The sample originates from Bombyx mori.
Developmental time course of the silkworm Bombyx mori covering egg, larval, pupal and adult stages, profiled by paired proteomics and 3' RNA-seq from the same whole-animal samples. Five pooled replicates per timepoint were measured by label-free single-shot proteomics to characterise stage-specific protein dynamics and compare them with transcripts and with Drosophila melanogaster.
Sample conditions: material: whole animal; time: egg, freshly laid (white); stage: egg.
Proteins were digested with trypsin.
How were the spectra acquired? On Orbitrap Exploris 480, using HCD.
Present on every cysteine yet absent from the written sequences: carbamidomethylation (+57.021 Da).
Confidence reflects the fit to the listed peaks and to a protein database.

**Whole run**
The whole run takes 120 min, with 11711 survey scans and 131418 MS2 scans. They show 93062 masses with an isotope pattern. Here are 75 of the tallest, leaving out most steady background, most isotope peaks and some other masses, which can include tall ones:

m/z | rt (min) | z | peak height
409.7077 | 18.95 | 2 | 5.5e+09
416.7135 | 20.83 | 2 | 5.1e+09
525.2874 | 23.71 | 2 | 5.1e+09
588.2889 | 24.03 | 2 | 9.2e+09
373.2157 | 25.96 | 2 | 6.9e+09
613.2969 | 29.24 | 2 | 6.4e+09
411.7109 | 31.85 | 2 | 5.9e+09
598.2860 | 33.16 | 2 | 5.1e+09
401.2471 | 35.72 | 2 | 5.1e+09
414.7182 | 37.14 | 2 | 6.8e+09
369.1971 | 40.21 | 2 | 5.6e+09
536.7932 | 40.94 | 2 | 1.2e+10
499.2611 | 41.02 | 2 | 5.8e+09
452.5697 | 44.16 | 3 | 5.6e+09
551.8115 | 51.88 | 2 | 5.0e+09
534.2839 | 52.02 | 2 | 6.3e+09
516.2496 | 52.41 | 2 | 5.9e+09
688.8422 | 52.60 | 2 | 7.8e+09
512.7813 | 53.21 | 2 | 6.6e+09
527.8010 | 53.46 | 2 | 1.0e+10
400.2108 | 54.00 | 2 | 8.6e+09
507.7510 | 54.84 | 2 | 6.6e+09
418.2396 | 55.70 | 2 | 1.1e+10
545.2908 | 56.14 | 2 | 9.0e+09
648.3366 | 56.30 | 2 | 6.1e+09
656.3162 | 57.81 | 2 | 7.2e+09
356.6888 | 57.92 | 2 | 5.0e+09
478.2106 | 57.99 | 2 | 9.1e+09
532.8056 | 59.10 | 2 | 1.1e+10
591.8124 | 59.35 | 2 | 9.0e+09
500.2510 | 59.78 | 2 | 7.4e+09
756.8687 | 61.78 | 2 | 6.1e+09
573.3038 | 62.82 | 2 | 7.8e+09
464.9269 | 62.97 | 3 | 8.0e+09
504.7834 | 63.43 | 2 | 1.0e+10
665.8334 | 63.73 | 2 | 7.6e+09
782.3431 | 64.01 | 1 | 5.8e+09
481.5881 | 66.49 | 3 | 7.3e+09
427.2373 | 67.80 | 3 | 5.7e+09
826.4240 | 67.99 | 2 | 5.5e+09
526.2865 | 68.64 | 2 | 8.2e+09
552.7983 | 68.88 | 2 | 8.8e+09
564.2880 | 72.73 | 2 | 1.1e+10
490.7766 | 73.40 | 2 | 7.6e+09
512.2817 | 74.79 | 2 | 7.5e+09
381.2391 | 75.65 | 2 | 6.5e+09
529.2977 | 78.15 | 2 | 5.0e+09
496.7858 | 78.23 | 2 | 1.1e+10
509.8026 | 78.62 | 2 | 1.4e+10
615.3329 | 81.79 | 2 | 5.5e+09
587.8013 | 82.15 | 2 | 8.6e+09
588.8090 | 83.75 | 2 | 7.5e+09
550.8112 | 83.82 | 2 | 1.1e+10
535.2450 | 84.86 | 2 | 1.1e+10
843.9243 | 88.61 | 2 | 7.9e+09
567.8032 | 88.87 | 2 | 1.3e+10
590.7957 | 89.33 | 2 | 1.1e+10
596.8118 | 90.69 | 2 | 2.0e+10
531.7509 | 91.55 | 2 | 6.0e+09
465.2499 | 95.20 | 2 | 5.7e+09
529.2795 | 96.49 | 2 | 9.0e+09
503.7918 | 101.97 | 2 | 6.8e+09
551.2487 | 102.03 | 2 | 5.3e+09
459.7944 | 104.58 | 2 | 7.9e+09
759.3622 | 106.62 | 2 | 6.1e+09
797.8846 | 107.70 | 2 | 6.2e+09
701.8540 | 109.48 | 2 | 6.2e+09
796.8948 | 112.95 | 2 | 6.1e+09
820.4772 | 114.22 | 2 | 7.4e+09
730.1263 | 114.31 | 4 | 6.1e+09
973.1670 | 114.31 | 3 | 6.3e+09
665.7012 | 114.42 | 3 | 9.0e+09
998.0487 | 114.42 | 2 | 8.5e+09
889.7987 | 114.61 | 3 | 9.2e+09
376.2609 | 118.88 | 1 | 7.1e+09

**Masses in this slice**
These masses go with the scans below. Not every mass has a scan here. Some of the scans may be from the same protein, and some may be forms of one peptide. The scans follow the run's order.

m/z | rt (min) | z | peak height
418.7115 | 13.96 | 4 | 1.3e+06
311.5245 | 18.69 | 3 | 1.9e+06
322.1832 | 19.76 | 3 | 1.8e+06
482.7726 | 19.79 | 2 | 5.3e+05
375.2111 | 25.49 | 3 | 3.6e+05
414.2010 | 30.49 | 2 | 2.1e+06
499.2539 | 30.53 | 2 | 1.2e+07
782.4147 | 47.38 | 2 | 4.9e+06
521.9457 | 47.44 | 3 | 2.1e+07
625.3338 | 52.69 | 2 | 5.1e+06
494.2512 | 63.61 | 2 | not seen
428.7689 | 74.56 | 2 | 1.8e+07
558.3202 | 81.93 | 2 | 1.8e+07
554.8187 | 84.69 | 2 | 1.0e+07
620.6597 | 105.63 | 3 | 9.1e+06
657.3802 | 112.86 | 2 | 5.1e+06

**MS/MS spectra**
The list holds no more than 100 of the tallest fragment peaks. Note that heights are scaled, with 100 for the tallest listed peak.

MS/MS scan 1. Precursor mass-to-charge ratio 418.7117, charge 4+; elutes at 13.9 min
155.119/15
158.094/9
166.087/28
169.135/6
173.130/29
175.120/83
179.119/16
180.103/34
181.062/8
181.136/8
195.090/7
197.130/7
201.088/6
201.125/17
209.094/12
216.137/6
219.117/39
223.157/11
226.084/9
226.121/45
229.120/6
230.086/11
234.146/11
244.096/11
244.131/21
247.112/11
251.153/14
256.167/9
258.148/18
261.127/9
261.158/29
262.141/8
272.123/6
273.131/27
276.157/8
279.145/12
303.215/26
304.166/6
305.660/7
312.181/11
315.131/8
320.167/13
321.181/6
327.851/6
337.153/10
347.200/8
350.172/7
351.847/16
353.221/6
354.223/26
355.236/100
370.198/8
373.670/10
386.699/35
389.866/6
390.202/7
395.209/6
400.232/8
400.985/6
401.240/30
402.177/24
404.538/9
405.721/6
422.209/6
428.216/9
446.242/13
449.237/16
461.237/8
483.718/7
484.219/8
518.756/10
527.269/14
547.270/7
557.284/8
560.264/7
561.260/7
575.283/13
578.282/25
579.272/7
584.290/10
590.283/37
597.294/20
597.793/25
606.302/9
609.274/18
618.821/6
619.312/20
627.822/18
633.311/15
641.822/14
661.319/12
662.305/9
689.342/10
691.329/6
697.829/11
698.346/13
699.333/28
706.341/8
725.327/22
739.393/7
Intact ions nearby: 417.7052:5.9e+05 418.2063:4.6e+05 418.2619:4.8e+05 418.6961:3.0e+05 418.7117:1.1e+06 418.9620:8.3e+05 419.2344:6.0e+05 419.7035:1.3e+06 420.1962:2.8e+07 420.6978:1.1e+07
Matched peaks: y2-NH3 = 244.131, y2 = 261.158, y5-NH3^2 = 273.131, b4^2 = 279.145, int AEN = 315.131, b8^3 = 351.847, y3 = 390.202, b10^3 = 404.538, b6^2 = 405.721, b11^3 = 428.216, y4 = 461.237, b8-NH3^2 = 518.756, b8^2 = 527.269, b9-NH3^2 = 547.270, b4 = 557.284, b10-H2O^2 = 597.294, b10-NH3^2 = 597.793, b10^2 = 606.302, y6 = 619.312, b11-NH3^2 = 633.311, b11^2 = 641.822, b12-NH3^2 = 697.829, b12^2 = 706.341
Proposed peptides:
1. RREDRPQN[Deamidated]GTAENK (weak)

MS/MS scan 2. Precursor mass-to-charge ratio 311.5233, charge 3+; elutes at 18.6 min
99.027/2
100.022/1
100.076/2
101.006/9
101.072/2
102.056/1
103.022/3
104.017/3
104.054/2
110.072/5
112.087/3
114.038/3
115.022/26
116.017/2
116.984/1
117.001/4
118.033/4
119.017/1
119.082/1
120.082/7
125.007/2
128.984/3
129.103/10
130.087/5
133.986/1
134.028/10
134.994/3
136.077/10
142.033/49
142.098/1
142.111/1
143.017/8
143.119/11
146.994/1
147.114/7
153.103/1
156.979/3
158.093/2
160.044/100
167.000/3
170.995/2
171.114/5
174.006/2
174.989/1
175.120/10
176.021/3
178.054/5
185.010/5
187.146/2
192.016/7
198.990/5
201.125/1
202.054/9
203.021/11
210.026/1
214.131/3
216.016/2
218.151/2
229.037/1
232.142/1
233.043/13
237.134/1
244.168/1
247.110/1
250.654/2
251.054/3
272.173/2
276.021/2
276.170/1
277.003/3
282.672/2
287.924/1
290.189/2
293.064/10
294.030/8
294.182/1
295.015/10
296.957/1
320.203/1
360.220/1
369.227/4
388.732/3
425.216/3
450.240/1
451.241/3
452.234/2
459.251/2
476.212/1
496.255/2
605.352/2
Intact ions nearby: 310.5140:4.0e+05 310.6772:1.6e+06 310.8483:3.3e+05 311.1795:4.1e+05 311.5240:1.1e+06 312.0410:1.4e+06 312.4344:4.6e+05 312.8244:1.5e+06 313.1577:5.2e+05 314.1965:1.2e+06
Matched peaks: imm. R-NH3 = 112.087, y1-NH3 = 158.093, y1 = 175.120, b2 = 214.131, y2 = 272.173, b5^2 = 282.672, y6^2 = 360.220, y3 = 369.227, y7^2 = 388.732, y5-NH3 = 605.352
Proposed peptides:
1. RGPPRPPR (weak)

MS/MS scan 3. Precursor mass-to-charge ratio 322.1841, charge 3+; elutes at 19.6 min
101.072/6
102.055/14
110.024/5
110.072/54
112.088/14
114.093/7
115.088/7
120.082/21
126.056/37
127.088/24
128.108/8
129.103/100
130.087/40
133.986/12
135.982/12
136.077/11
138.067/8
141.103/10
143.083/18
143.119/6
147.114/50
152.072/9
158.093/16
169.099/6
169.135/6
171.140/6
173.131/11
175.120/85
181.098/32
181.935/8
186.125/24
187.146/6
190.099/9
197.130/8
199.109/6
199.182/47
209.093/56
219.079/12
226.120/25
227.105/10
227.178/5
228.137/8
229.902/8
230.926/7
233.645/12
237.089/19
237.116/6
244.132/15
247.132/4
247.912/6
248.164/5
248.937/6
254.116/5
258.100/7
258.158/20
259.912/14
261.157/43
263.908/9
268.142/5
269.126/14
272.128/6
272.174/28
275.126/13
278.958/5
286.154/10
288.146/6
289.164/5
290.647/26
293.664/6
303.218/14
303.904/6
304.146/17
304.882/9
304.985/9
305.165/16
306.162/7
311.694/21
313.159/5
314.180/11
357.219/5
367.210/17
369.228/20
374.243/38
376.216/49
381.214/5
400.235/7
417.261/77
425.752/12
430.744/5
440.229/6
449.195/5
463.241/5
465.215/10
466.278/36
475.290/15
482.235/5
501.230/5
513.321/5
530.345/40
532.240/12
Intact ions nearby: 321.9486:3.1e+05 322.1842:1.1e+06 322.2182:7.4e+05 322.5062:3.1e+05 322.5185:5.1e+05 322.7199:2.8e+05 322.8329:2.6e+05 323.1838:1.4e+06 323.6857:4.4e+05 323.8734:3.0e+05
Matched peaks: imm. E = 102.055, imm. R-NH3 = 112.088, y1-NH3 = 158.093, y1 = 175.120, a2 = 186.125, y4^2 = 233.645, y2 = 272.174, y5^2 = 311.694, y6-H2O^2 = 367.210, y3 = 369.228, y6^2 = 376.216, y7^2 = 425.752, y4 = 466.278, b4-NH3 = 482.235
Proposed peptides:
1. NVERPPPR (very strong)

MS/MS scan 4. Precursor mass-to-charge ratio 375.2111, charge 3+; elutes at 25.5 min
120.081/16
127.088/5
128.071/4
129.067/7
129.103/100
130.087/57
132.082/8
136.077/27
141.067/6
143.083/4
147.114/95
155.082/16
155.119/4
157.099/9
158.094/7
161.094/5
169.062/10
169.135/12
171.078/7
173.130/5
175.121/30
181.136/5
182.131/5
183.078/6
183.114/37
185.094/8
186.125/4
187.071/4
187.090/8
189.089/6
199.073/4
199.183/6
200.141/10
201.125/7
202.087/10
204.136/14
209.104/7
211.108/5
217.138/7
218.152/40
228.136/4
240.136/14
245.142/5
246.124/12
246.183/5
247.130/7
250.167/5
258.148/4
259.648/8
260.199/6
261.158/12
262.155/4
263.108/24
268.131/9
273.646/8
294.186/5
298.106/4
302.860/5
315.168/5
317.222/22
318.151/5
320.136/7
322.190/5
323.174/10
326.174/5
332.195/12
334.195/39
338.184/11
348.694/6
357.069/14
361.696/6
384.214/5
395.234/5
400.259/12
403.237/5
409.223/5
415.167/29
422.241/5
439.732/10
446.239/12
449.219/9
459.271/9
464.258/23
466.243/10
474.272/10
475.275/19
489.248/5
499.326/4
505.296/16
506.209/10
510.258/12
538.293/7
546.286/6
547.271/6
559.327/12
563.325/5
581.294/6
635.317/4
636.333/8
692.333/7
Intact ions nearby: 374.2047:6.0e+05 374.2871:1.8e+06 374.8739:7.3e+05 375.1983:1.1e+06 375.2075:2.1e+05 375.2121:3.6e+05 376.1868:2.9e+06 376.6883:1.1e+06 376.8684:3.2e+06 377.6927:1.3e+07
Matched peaks: y1-H2O = 129.103, y1-NH3 = 130.087, y1 = 147.114, y2-H2O = 186.125, a2 = 200.141, y2 = 204.136, b2-NH3 = 211.108, b2 = 228.136, y3 = 261.158, b5-H2O^2 = 273.646, y4-NH3 = 315.168, int AHL = 322.190, y4 = 332.195, b3-H2O = 338.184, y7^2 = 348.694, y8^2 = 384.214, b4-H2O = 409.223, y9-NH3^2 = 439.732, y5 = 446.239, b5-H2O = 546.286, b5-NH3 = 547.271, y6 = 559.327
Proposed peptides:
1. QVQAHLNAGGK picked at isotope +1 (strong)

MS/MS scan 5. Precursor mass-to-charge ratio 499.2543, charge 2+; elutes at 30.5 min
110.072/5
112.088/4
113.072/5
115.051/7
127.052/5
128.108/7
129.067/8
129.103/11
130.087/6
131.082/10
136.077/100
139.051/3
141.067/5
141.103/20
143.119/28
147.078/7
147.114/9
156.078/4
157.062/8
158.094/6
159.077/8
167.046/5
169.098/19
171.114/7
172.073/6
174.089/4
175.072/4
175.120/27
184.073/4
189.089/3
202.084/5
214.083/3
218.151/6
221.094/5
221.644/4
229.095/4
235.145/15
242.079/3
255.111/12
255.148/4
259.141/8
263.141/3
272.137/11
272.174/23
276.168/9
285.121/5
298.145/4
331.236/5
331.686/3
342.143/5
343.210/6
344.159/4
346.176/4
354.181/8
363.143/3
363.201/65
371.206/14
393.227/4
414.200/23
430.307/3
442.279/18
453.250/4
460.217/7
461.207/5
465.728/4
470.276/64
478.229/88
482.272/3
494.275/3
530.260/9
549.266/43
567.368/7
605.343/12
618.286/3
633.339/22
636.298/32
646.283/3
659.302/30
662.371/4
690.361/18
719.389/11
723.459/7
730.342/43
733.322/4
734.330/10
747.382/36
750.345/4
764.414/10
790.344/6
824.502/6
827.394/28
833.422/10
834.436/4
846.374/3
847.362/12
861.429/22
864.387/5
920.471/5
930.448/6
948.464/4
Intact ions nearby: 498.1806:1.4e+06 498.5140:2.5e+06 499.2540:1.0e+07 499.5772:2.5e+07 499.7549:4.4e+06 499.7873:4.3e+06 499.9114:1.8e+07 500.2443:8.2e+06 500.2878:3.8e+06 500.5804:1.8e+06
Matched peaks: imm. R-NH3 = 112.088, a2 = 143.119, y1-NH3 = 158.094, b2 = 171.114, y1 = 175.120, y2-NH3 = 255.148, y2 = 272.174, y7^2 = 414.200, y4 = 530.260, y5 = 659.302, y6 = 730.342, y7 = 827.394
Proposed peptides:
1. AVPAEEEPR (very strong)
Likely interfering peptide: DRVVYGGNSADSTR/3 at m/z 499.58, with b2 = 272.137, y2 = 276.168, y3 = 363.201, b3 = 371.206, b4 = 470.276, y4 = 478.229, y5 = 549.266, b5 = 633.339, y6 = 636.298, b6 = 690.361, b7 = 747.382, y7 = 750.345, b8 = 861.429, y9 = 864.387, b9 = 948.464

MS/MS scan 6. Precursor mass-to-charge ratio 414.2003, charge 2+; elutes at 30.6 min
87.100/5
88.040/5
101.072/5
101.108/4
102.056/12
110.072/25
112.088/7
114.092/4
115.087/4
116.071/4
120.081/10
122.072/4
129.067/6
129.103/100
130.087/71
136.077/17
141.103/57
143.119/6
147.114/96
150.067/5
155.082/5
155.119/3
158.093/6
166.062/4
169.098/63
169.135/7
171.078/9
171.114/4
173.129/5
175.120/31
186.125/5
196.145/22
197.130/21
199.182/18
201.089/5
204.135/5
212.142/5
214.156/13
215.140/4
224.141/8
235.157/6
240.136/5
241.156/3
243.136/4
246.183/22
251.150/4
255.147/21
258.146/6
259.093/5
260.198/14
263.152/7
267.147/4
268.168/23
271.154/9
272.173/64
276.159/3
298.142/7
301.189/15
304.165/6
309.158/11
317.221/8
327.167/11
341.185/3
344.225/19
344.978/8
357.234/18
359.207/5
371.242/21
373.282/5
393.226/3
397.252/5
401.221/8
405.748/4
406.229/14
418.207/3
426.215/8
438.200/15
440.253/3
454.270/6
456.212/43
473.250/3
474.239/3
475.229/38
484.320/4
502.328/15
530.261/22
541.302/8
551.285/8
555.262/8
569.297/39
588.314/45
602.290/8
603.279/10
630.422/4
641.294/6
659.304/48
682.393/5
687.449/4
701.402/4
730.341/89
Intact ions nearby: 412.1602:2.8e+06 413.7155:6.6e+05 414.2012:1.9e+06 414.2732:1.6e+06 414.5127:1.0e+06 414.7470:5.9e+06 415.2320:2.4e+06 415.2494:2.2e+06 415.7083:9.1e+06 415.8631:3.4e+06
Relative to scan 5, the neutral mass is about 170.11 Da lighter. The two peak together, so the shorter may have broken off the longer in the ion source. Shared peaks include that scan's y1, y2, y4, y5 and y6.
Matched peaks: imm. E = 102.056, imm. R-NH3 = 112.088, a2 = 141.103, y1-NH3 = 158.093, b2 = 169.098, y1 = 175.120, y2-NH3 = 255.147, y2 = 272.173, b3 = 298.142, y3 = 401.221, y4 = 530.261, y5-H2O = 641.294, y5 = 659.304, y6 = 730.341
Proposed peptides:
1. PAEEEPR (very strong)

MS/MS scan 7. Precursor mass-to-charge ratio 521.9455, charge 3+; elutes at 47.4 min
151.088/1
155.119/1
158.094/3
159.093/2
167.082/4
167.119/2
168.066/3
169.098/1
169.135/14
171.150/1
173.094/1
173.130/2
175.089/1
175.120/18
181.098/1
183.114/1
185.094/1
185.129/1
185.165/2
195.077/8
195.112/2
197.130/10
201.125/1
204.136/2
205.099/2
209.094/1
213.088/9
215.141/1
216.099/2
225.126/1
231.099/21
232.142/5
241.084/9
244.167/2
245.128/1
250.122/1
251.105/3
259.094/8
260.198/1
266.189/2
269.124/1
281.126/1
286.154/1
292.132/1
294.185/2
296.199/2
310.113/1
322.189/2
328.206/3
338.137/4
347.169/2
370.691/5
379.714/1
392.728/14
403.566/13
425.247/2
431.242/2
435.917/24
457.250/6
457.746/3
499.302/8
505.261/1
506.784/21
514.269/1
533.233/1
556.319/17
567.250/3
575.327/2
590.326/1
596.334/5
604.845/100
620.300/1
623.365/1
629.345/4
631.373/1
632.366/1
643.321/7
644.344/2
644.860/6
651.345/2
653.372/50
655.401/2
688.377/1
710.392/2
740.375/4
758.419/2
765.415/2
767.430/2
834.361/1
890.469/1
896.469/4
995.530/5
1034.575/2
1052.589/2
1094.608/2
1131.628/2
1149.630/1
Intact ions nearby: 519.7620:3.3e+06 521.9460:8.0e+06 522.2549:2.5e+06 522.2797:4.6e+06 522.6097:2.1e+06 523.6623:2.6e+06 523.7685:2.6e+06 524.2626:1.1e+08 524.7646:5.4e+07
Matched peaks: y1-NH3 = 158.094, int PP-CO = 167.119, int PV-CO = 169.135, y1 = 175.120, int PP = 195.112, int PV = 197.130, a2 = 231.099, b2-H2O = 241.084, b2 = 259.094, y2-NH3 = 286.154, int PPV = 294.185, int PVV = 296.199, y5^2 = 328.206, b3-H2O = 338.137, y6^2 = 392.728, y10^3 = 403.566, y11^3 = 435.917, y7^2 = 457.250, y4 = 499.302, y8^2 = 506.784, int VEER = 514.269, y9^2 = 556.319, y10-NH3^2 = 596.334, y10^2 = 604.845, y11-NH3^2 = 644.860, b6 = 651.345, y11^2 = 653.372, y5 = 655.401, int PVVEER = 710.392, y7-NH3 = 896.469, y8-NH3 = 995.530, y9-NH3 = 1094.608
Proposed peptides:
1. EEPPVVEERPVQR (very strong)

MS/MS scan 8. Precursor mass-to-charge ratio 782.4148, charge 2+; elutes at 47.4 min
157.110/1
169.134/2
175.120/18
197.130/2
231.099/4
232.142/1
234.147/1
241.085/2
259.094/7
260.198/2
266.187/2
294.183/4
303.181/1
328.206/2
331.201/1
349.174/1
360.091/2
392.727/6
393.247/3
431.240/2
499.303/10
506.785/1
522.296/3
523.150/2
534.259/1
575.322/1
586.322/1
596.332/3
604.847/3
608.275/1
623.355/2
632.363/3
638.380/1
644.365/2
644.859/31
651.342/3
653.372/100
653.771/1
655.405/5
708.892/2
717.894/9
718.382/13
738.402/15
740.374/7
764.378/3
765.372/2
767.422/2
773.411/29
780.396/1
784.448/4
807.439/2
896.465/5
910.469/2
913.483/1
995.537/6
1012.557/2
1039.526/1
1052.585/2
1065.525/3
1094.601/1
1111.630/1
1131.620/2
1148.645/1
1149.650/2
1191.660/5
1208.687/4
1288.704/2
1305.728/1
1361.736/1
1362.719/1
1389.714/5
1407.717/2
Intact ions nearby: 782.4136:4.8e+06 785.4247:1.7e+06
Same neutral mass as scan 7, at another charge and at about the same time. Shared peaks include that scan's b6, y1, y4, y5, y6^2, y8^2, y10^2 and y11^2.
Matched peaks: y1-H2O = 157.110, int PV-CO = 169.134, y1 = 175.120, int PV = 197.130, a2 = 231.099, b2-H2O = 241.085, b2 = 259.094, int PPV = 294.183, y2 = 303.181, y6^2 = 392.727, y4 = 499.303, y8^2 = 506.785, int PPVVE = 522.296, b5-H2O = 534.259, y10-NH3^2 = 596.332, y10^2 = 604.847, y5-NH3 = 638.380, y11-H2O^2 = 644.365, y11-NH3^2 = 644.859, b6 = 651.342, y11^2 = 653.372, y5 = 655.405, y12-H2O^2 = 708.892, y12^2 = 717.894, y6-NH3 = 767.422, prec-H2O^2 = 773.411, y6 = 784.448, y7-NH3 = 896.465, y7 = 913.483, y8-NH3 = 995.537, y8 = 1012.557, b9 = 1065.525, y9-NH3 = 1094.601, y9 = 1111.630, y10-NH3 = 1191.660, y10 = 1208.687, y11-NH3 = 1288.704, y11 = 1305.728, b12 = 1389.714
Proposed peptides:
1. EEPPVVEERPVQR (very strong)

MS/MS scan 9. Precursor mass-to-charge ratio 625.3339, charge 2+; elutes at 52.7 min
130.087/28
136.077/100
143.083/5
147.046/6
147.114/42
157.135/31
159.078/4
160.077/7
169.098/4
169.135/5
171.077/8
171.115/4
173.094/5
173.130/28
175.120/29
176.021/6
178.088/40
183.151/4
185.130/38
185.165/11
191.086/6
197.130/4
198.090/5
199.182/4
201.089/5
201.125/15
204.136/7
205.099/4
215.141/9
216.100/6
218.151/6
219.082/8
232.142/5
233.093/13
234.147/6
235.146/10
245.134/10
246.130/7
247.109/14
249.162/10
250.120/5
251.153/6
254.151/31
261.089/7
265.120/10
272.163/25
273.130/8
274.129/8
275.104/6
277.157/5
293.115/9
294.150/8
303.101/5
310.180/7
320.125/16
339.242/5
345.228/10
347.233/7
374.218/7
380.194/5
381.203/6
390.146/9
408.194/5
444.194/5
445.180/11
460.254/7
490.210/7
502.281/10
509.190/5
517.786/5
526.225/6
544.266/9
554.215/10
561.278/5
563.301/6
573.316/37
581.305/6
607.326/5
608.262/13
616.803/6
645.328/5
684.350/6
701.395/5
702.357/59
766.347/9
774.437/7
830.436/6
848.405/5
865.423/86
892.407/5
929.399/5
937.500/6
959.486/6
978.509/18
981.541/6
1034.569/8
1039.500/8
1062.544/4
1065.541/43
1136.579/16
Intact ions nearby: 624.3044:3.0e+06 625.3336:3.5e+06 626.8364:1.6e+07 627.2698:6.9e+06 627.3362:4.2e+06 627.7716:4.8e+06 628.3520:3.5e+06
Matched peaks: imm. Y = 136.077, a2 = 157.135, int AS = 159.078, int EA-CO = 173.094, int SL-CO = 173.130, y1 = 175.120, b2 = 185.130, int EA = 201.089, int SL = 201.125, int LY-CO = 249.162, b3-H2O = 254.151, int YE-CO = 265.120, b3 = 272.163, int YE-H2O = 275.104, int LY = 277.157, int YE = 293.115, y3 = 374.218, y4 = 502.281, y5 = 573.316, y6-H2O = 684.350, y6 = 702.357, y7-NH3 = 848.405, y7 = 865.423, y8 = 978.509, y9 = 1065.541, y10 = 1136.579
Proposed peptides:
1. IASLYEAQQAR (very strong)

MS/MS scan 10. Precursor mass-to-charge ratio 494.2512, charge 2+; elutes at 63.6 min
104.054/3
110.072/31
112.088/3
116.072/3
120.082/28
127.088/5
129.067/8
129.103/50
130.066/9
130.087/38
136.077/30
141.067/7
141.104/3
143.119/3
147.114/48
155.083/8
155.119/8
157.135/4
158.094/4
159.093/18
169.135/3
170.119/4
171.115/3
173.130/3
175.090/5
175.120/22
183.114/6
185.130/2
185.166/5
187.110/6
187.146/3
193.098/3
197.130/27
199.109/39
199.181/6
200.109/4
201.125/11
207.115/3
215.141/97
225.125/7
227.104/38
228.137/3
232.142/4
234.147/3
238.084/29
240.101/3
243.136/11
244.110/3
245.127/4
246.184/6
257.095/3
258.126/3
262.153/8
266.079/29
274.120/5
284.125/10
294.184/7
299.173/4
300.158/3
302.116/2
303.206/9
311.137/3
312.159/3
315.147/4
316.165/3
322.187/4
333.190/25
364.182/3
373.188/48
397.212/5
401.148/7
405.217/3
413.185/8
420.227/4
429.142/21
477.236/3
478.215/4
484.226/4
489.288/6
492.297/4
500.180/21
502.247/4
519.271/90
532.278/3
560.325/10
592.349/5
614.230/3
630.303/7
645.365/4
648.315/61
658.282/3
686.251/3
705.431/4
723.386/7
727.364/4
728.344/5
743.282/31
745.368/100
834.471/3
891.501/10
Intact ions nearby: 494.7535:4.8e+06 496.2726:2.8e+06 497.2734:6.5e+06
Matched peaks: imm. R-NH3 = 112.088, y1-NH3 = 158.094, imm. W = 159.093, y1 = 175.120, int PE-CO = 199.109, a2 = 215.141, b2-H2O = 225.125, int PE = 227.104, b2 = 243.136, y2-NH3 = 245.127, int WA = 258.126, y2 = 262.153, y3-NH3 = 316.165, y3 = 333.190, y6-H2O^2 = 364.182, y6^2 = 373.188, int PEW = 413.185, y4-NH3 = 502.247, y4 = 519.271, y5-H2O = 630.303, y5 = 648.315, y6-H2O = 727.364, y6-NH3 = 728.344, y6 = 745.368
Proposed peptides:
1. ELPEWASR (very strong)

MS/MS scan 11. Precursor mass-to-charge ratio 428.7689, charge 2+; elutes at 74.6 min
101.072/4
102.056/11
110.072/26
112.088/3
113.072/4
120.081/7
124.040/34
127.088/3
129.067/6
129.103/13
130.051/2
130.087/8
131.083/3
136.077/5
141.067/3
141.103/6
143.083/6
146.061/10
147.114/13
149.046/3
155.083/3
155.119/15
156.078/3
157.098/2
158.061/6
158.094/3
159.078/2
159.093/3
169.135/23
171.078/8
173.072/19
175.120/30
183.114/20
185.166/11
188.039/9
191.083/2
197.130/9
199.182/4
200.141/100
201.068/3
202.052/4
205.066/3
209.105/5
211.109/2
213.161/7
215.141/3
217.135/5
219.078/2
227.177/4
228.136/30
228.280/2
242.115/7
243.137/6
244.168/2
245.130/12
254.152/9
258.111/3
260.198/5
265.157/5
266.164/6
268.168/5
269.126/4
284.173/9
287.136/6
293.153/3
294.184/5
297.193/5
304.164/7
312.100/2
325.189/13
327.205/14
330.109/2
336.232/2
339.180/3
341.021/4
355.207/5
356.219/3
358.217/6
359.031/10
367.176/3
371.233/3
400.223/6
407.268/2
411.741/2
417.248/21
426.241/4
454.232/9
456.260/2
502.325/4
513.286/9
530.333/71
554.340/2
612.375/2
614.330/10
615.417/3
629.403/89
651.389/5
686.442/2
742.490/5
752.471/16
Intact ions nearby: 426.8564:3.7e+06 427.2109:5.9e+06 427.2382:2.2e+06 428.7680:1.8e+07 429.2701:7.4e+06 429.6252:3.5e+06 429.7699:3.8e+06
Matched peaks: imm. E = 102.056, imm. R-NH3 = 112.088, y1-NH3 = 158.094, y1 = 175.120, int LV-CO = 185.166, int LL-CO = 199.182, a2 = 200.141, b2-NH3 = 211.109, int LV = 213.161, int LE-CO = 215.141, int LL = 227.177, b2 = 228.136, int LE = 243.137, y2-NH3 = 287.136, y2 = 304.164, b3 = 327.205, int LLE = 356.219, y3-NH3 = 400.223, y3 = 417.248, y4 = 530.333, y5-NH3 = 612.375, y5 = 629.403, y6 = 742.490
Proposed peptides:
1. NLVLLER (very strong)

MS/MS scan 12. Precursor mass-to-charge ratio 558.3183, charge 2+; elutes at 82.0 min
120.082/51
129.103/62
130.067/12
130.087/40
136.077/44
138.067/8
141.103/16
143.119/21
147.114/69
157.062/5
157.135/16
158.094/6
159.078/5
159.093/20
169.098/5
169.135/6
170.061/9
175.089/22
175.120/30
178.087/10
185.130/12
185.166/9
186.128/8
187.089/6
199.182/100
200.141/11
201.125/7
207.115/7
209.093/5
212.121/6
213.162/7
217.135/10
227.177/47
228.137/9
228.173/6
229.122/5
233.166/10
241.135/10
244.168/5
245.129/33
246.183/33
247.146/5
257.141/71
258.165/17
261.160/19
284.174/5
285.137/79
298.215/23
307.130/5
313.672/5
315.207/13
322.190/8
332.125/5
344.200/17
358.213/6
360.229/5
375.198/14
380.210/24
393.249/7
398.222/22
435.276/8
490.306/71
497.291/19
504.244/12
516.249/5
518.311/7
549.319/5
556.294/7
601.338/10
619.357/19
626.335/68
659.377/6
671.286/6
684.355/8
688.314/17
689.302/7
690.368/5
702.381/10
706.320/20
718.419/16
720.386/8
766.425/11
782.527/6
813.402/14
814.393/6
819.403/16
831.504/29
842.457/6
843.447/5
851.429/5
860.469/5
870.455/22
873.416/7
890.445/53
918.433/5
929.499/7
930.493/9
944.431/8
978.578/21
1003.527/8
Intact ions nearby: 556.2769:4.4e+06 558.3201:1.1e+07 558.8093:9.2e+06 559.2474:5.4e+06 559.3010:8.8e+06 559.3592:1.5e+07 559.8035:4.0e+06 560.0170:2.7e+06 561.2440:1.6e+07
Matched peaks: imm. F = 120.082, y1-H2O = 129.103, y1-NH3 = 130.087, y1 = 147.114, y2-H2O = 228.173, y2 = 246.183, a2 = 257.141, b2 = 285.137, b5^2 = 313.672, int PFV = 344.200, int FIV = 360.229, b3-H2O = 380.210, y3 = 393.249, b3 = 398.222, y4 = 490.306, b4 = 497.291, prec-H2O^2 = 549.319, y5-H2O = 601.338, b5 = 626.335, y6 = 718.419, y7 = 831.504, a7 = 842.457, b7 = 870.455, y8 = 978.578
Proposed peptides:
1. HFIVEPFVK (very strong)

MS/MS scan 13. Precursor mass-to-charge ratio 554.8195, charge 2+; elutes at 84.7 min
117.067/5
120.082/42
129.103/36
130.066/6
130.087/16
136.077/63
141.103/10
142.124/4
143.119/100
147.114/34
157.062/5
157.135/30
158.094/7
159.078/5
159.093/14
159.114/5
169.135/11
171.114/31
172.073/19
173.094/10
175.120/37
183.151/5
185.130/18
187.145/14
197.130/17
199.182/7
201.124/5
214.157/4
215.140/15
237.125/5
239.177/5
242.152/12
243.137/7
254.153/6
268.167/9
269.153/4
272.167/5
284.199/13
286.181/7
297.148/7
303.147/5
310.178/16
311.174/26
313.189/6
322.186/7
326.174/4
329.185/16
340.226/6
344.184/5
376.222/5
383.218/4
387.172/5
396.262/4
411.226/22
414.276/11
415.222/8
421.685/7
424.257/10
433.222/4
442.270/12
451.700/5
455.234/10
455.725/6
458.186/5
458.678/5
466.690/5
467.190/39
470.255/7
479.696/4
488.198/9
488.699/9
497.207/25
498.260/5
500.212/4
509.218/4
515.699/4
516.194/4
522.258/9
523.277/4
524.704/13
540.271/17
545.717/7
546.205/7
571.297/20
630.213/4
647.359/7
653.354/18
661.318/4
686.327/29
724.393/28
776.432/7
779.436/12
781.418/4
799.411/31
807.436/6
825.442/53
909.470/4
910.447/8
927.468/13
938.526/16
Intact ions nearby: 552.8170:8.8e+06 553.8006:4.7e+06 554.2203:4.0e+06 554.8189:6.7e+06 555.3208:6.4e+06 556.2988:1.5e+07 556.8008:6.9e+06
Matched peaks: y1-H2O = 129.103, y1-NH3 = 130.087, imm. Y = 136.077, a2 = 143.119, y1 = 147.114, b2 = 171.114, b3 = 284.199, y2 = 310.178, int IET-H2O = 326.174, int IET = 344.184, y3 = 411.226, int TAIE = 415.222, y4-H2O = 522.258, y4 = 540.271, y5 = 653.354, y6 = 724.393, y7-H2O = 807.436, y7 = 825.442, y8 = 938.526
Proposed peptides:
1. GIITAIETYK (very strong)

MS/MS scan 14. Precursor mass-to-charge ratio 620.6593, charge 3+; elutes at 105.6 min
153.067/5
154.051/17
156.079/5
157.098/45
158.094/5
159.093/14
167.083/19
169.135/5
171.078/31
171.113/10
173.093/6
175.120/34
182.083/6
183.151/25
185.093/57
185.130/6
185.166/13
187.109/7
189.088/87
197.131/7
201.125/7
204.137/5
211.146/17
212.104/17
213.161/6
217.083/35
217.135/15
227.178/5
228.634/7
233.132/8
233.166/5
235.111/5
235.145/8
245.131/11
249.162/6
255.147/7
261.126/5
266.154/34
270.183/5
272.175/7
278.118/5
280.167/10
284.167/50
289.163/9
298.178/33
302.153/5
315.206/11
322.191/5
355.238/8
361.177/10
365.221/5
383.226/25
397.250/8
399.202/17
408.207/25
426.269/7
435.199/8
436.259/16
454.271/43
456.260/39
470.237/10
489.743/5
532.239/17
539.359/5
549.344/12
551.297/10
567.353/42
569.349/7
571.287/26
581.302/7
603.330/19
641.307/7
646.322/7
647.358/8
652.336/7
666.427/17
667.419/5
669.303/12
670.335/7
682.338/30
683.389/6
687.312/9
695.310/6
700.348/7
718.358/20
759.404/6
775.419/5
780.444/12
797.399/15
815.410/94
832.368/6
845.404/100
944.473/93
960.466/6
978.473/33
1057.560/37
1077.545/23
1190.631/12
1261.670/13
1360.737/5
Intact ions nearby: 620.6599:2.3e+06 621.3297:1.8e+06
Matched peaks: a2 = 189.088, b2 = 217.083, int VVA = 270.183, y3 = 399.202, y7^2 = 408.207, int PSVVA = 454.271, y4 = 470.237, y8^2 = 489.743, int PSVVAI = 567.353, y5 = 571.287, b6-H2O = 581.302, b7-H2O = 652.336, int PFTADH = 669.303, b7 = 670.335, y6-H2O = 700.348, y6 = 718.358, y7-H2O = 797.399, y7 = 815.410, y8-H2O = 960.466, y8 = 978.473, y9 = 1077.545, y10 = 1190.631, y11 = 1261.670, y12 = 1360.737
Proposed peptides:
1. SEPSVVAIVYPFTADHK (very strong)

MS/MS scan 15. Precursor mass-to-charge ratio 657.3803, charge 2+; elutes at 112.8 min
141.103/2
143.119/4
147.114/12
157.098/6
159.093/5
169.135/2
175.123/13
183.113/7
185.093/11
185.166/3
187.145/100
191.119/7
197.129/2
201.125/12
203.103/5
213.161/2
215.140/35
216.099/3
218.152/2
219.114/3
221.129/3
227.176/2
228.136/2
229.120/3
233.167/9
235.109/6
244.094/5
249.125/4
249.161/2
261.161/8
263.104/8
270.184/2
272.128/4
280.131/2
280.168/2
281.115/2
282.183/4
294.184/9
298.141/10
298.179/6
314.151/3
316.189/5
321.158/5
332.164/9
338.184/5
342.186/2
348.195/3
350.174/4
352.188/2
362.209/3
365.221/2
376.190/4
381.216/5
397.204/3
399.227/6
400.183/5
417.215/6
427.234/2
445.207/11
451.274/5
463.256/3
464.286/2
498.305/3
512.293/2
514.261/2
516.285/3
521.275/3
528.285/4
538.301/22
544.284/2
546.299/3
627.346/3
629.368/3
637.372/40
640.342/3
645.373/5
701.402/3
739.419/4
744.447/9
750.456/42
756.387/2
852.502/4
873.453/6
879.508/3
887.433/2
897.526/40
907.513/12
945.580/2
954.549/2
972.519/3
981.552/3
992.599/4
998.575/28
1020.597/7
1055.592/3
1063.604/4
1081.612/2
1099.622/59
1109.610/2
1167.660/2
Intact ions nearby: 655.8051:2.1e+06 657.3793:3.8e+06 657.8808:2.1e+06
Matched peaks: y1 = 175.123, int SL-H2O = 183.113, int TT-H2O = 185.093, int IV-CO = 185.166, a2 = 187.145, b2-H2O = 197.129, int SL = 201.125, int TT = 203.103, int IV = 213.161, b2 = 215.140, int TF-CO = 221.129, int FI-CO = 233.167, int TF = 249.125, int FI = 261.161, b3-H2O = 298.179, b3 = 316.189, y2-NH3 = 321.158, int TTF-H2O = 332.164, y2 = 338.184, int TTF = 350.174, int TFI = 362.209, b4-H2O = 399.227, y3 = 451.274, int LTTF = 463.256, y4-NH3 = 521.275, y4 = 538.301, b5-H2O = 546.299, y5 = 637.372, y6 = 750.456, y7-H2O = 879.508, y7 = 897.526, y8-NH3 = 981.552, y8 = 998.575, y9-H2O = 1081.612, y9 = 1099.622
Proposed peptides:
1. TLTTFIVSLYR (very strong)

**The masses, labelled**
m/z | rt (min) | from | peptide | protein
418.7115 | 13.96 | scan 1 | RREDRPQN[Deamidated]GTAENK (uncertain) | Vasa intronic protein (H9JB09), if the peptide is right
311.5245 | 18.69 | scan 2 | RGPPRPPR (uncertain) | Vasa intronic protein (H9JB09), if the peptide is right
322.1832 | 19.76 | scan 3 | NVERPPPR | Vasa intronic protein (H9JB09)
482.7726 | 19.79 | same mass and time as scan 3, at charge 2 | NVERPPPR | Vasa intronic protein (H9JB09)
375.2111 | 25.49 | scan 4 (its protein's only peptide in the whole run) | QVQAHLNAGGK picked at isotope +1 | C2HC/C3H-type domain-containing protein (A0A8R2DJP8) (rests on one peptide)
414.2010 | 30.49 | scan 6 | PAEEEPR | Vasa intronic protein (H9JB09)
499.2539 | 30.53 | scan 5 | AVPAEEEPR | Vasa intronic protein (H9JB09)
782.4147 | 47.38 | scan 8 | EEPPVVEERPVQR | Vasa intronic protein (H9JB09)
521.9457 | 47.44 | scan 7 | EEPPVVEERPVQR | Vasa intronic protein (H9JB09)
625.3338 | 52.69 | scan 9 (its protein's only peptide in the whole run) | IASLYEAQQAR | C2HC/C3H-type domain-containing protein (A0A8R2DJP8) (rests on one peptide)
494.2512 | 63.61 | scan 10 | ELPEWASR | ATP-citrate synthase (A0A8R2R5N8)
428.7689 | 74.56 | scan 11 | NLVLLER | Vasa intronic protein (H9JB09)
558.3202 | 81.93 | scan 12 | HFIVEPFVK | ATP-citrate synthase (A0A8R2R5N8)
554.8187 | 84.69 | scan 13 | GIITAIETYK | ATP-citrate synthase (A0A8R2R5N8)
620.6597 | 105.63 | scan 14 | SEPSVVAIVYPFTADHK | ATP-citrate synthase (A0A8R2R5N8)
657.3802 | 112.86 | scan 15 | TLTTFIVSLYR | ATP-citrate synthase (A0A8R2R5N8)

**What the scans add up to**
- Scans 3, 5, 6, 7, 8 and 11: 5 peptides of Vasa intronic protein (101741313, H9JB09). These scans cover residues 96-103, 244-252, 288-294 and 359-371 of its 389 residues. Scans 1 and 2 may belong here too.
- Scans 4 and 9: 2 peptides of C2HC/C3H-type domain-containing protein (A0A8R2DJP8). These scans cover residues 70-80 and 434-444 of its 496 residues.
- Scans 10, 12, 13, 14 and 15: 5 peptides of ATP-citrate synthase (A0A8R2R5N8). These scans cover residues 103-111, 180-190, 356-365, 511-527 and 870-877 of its 1087 residues.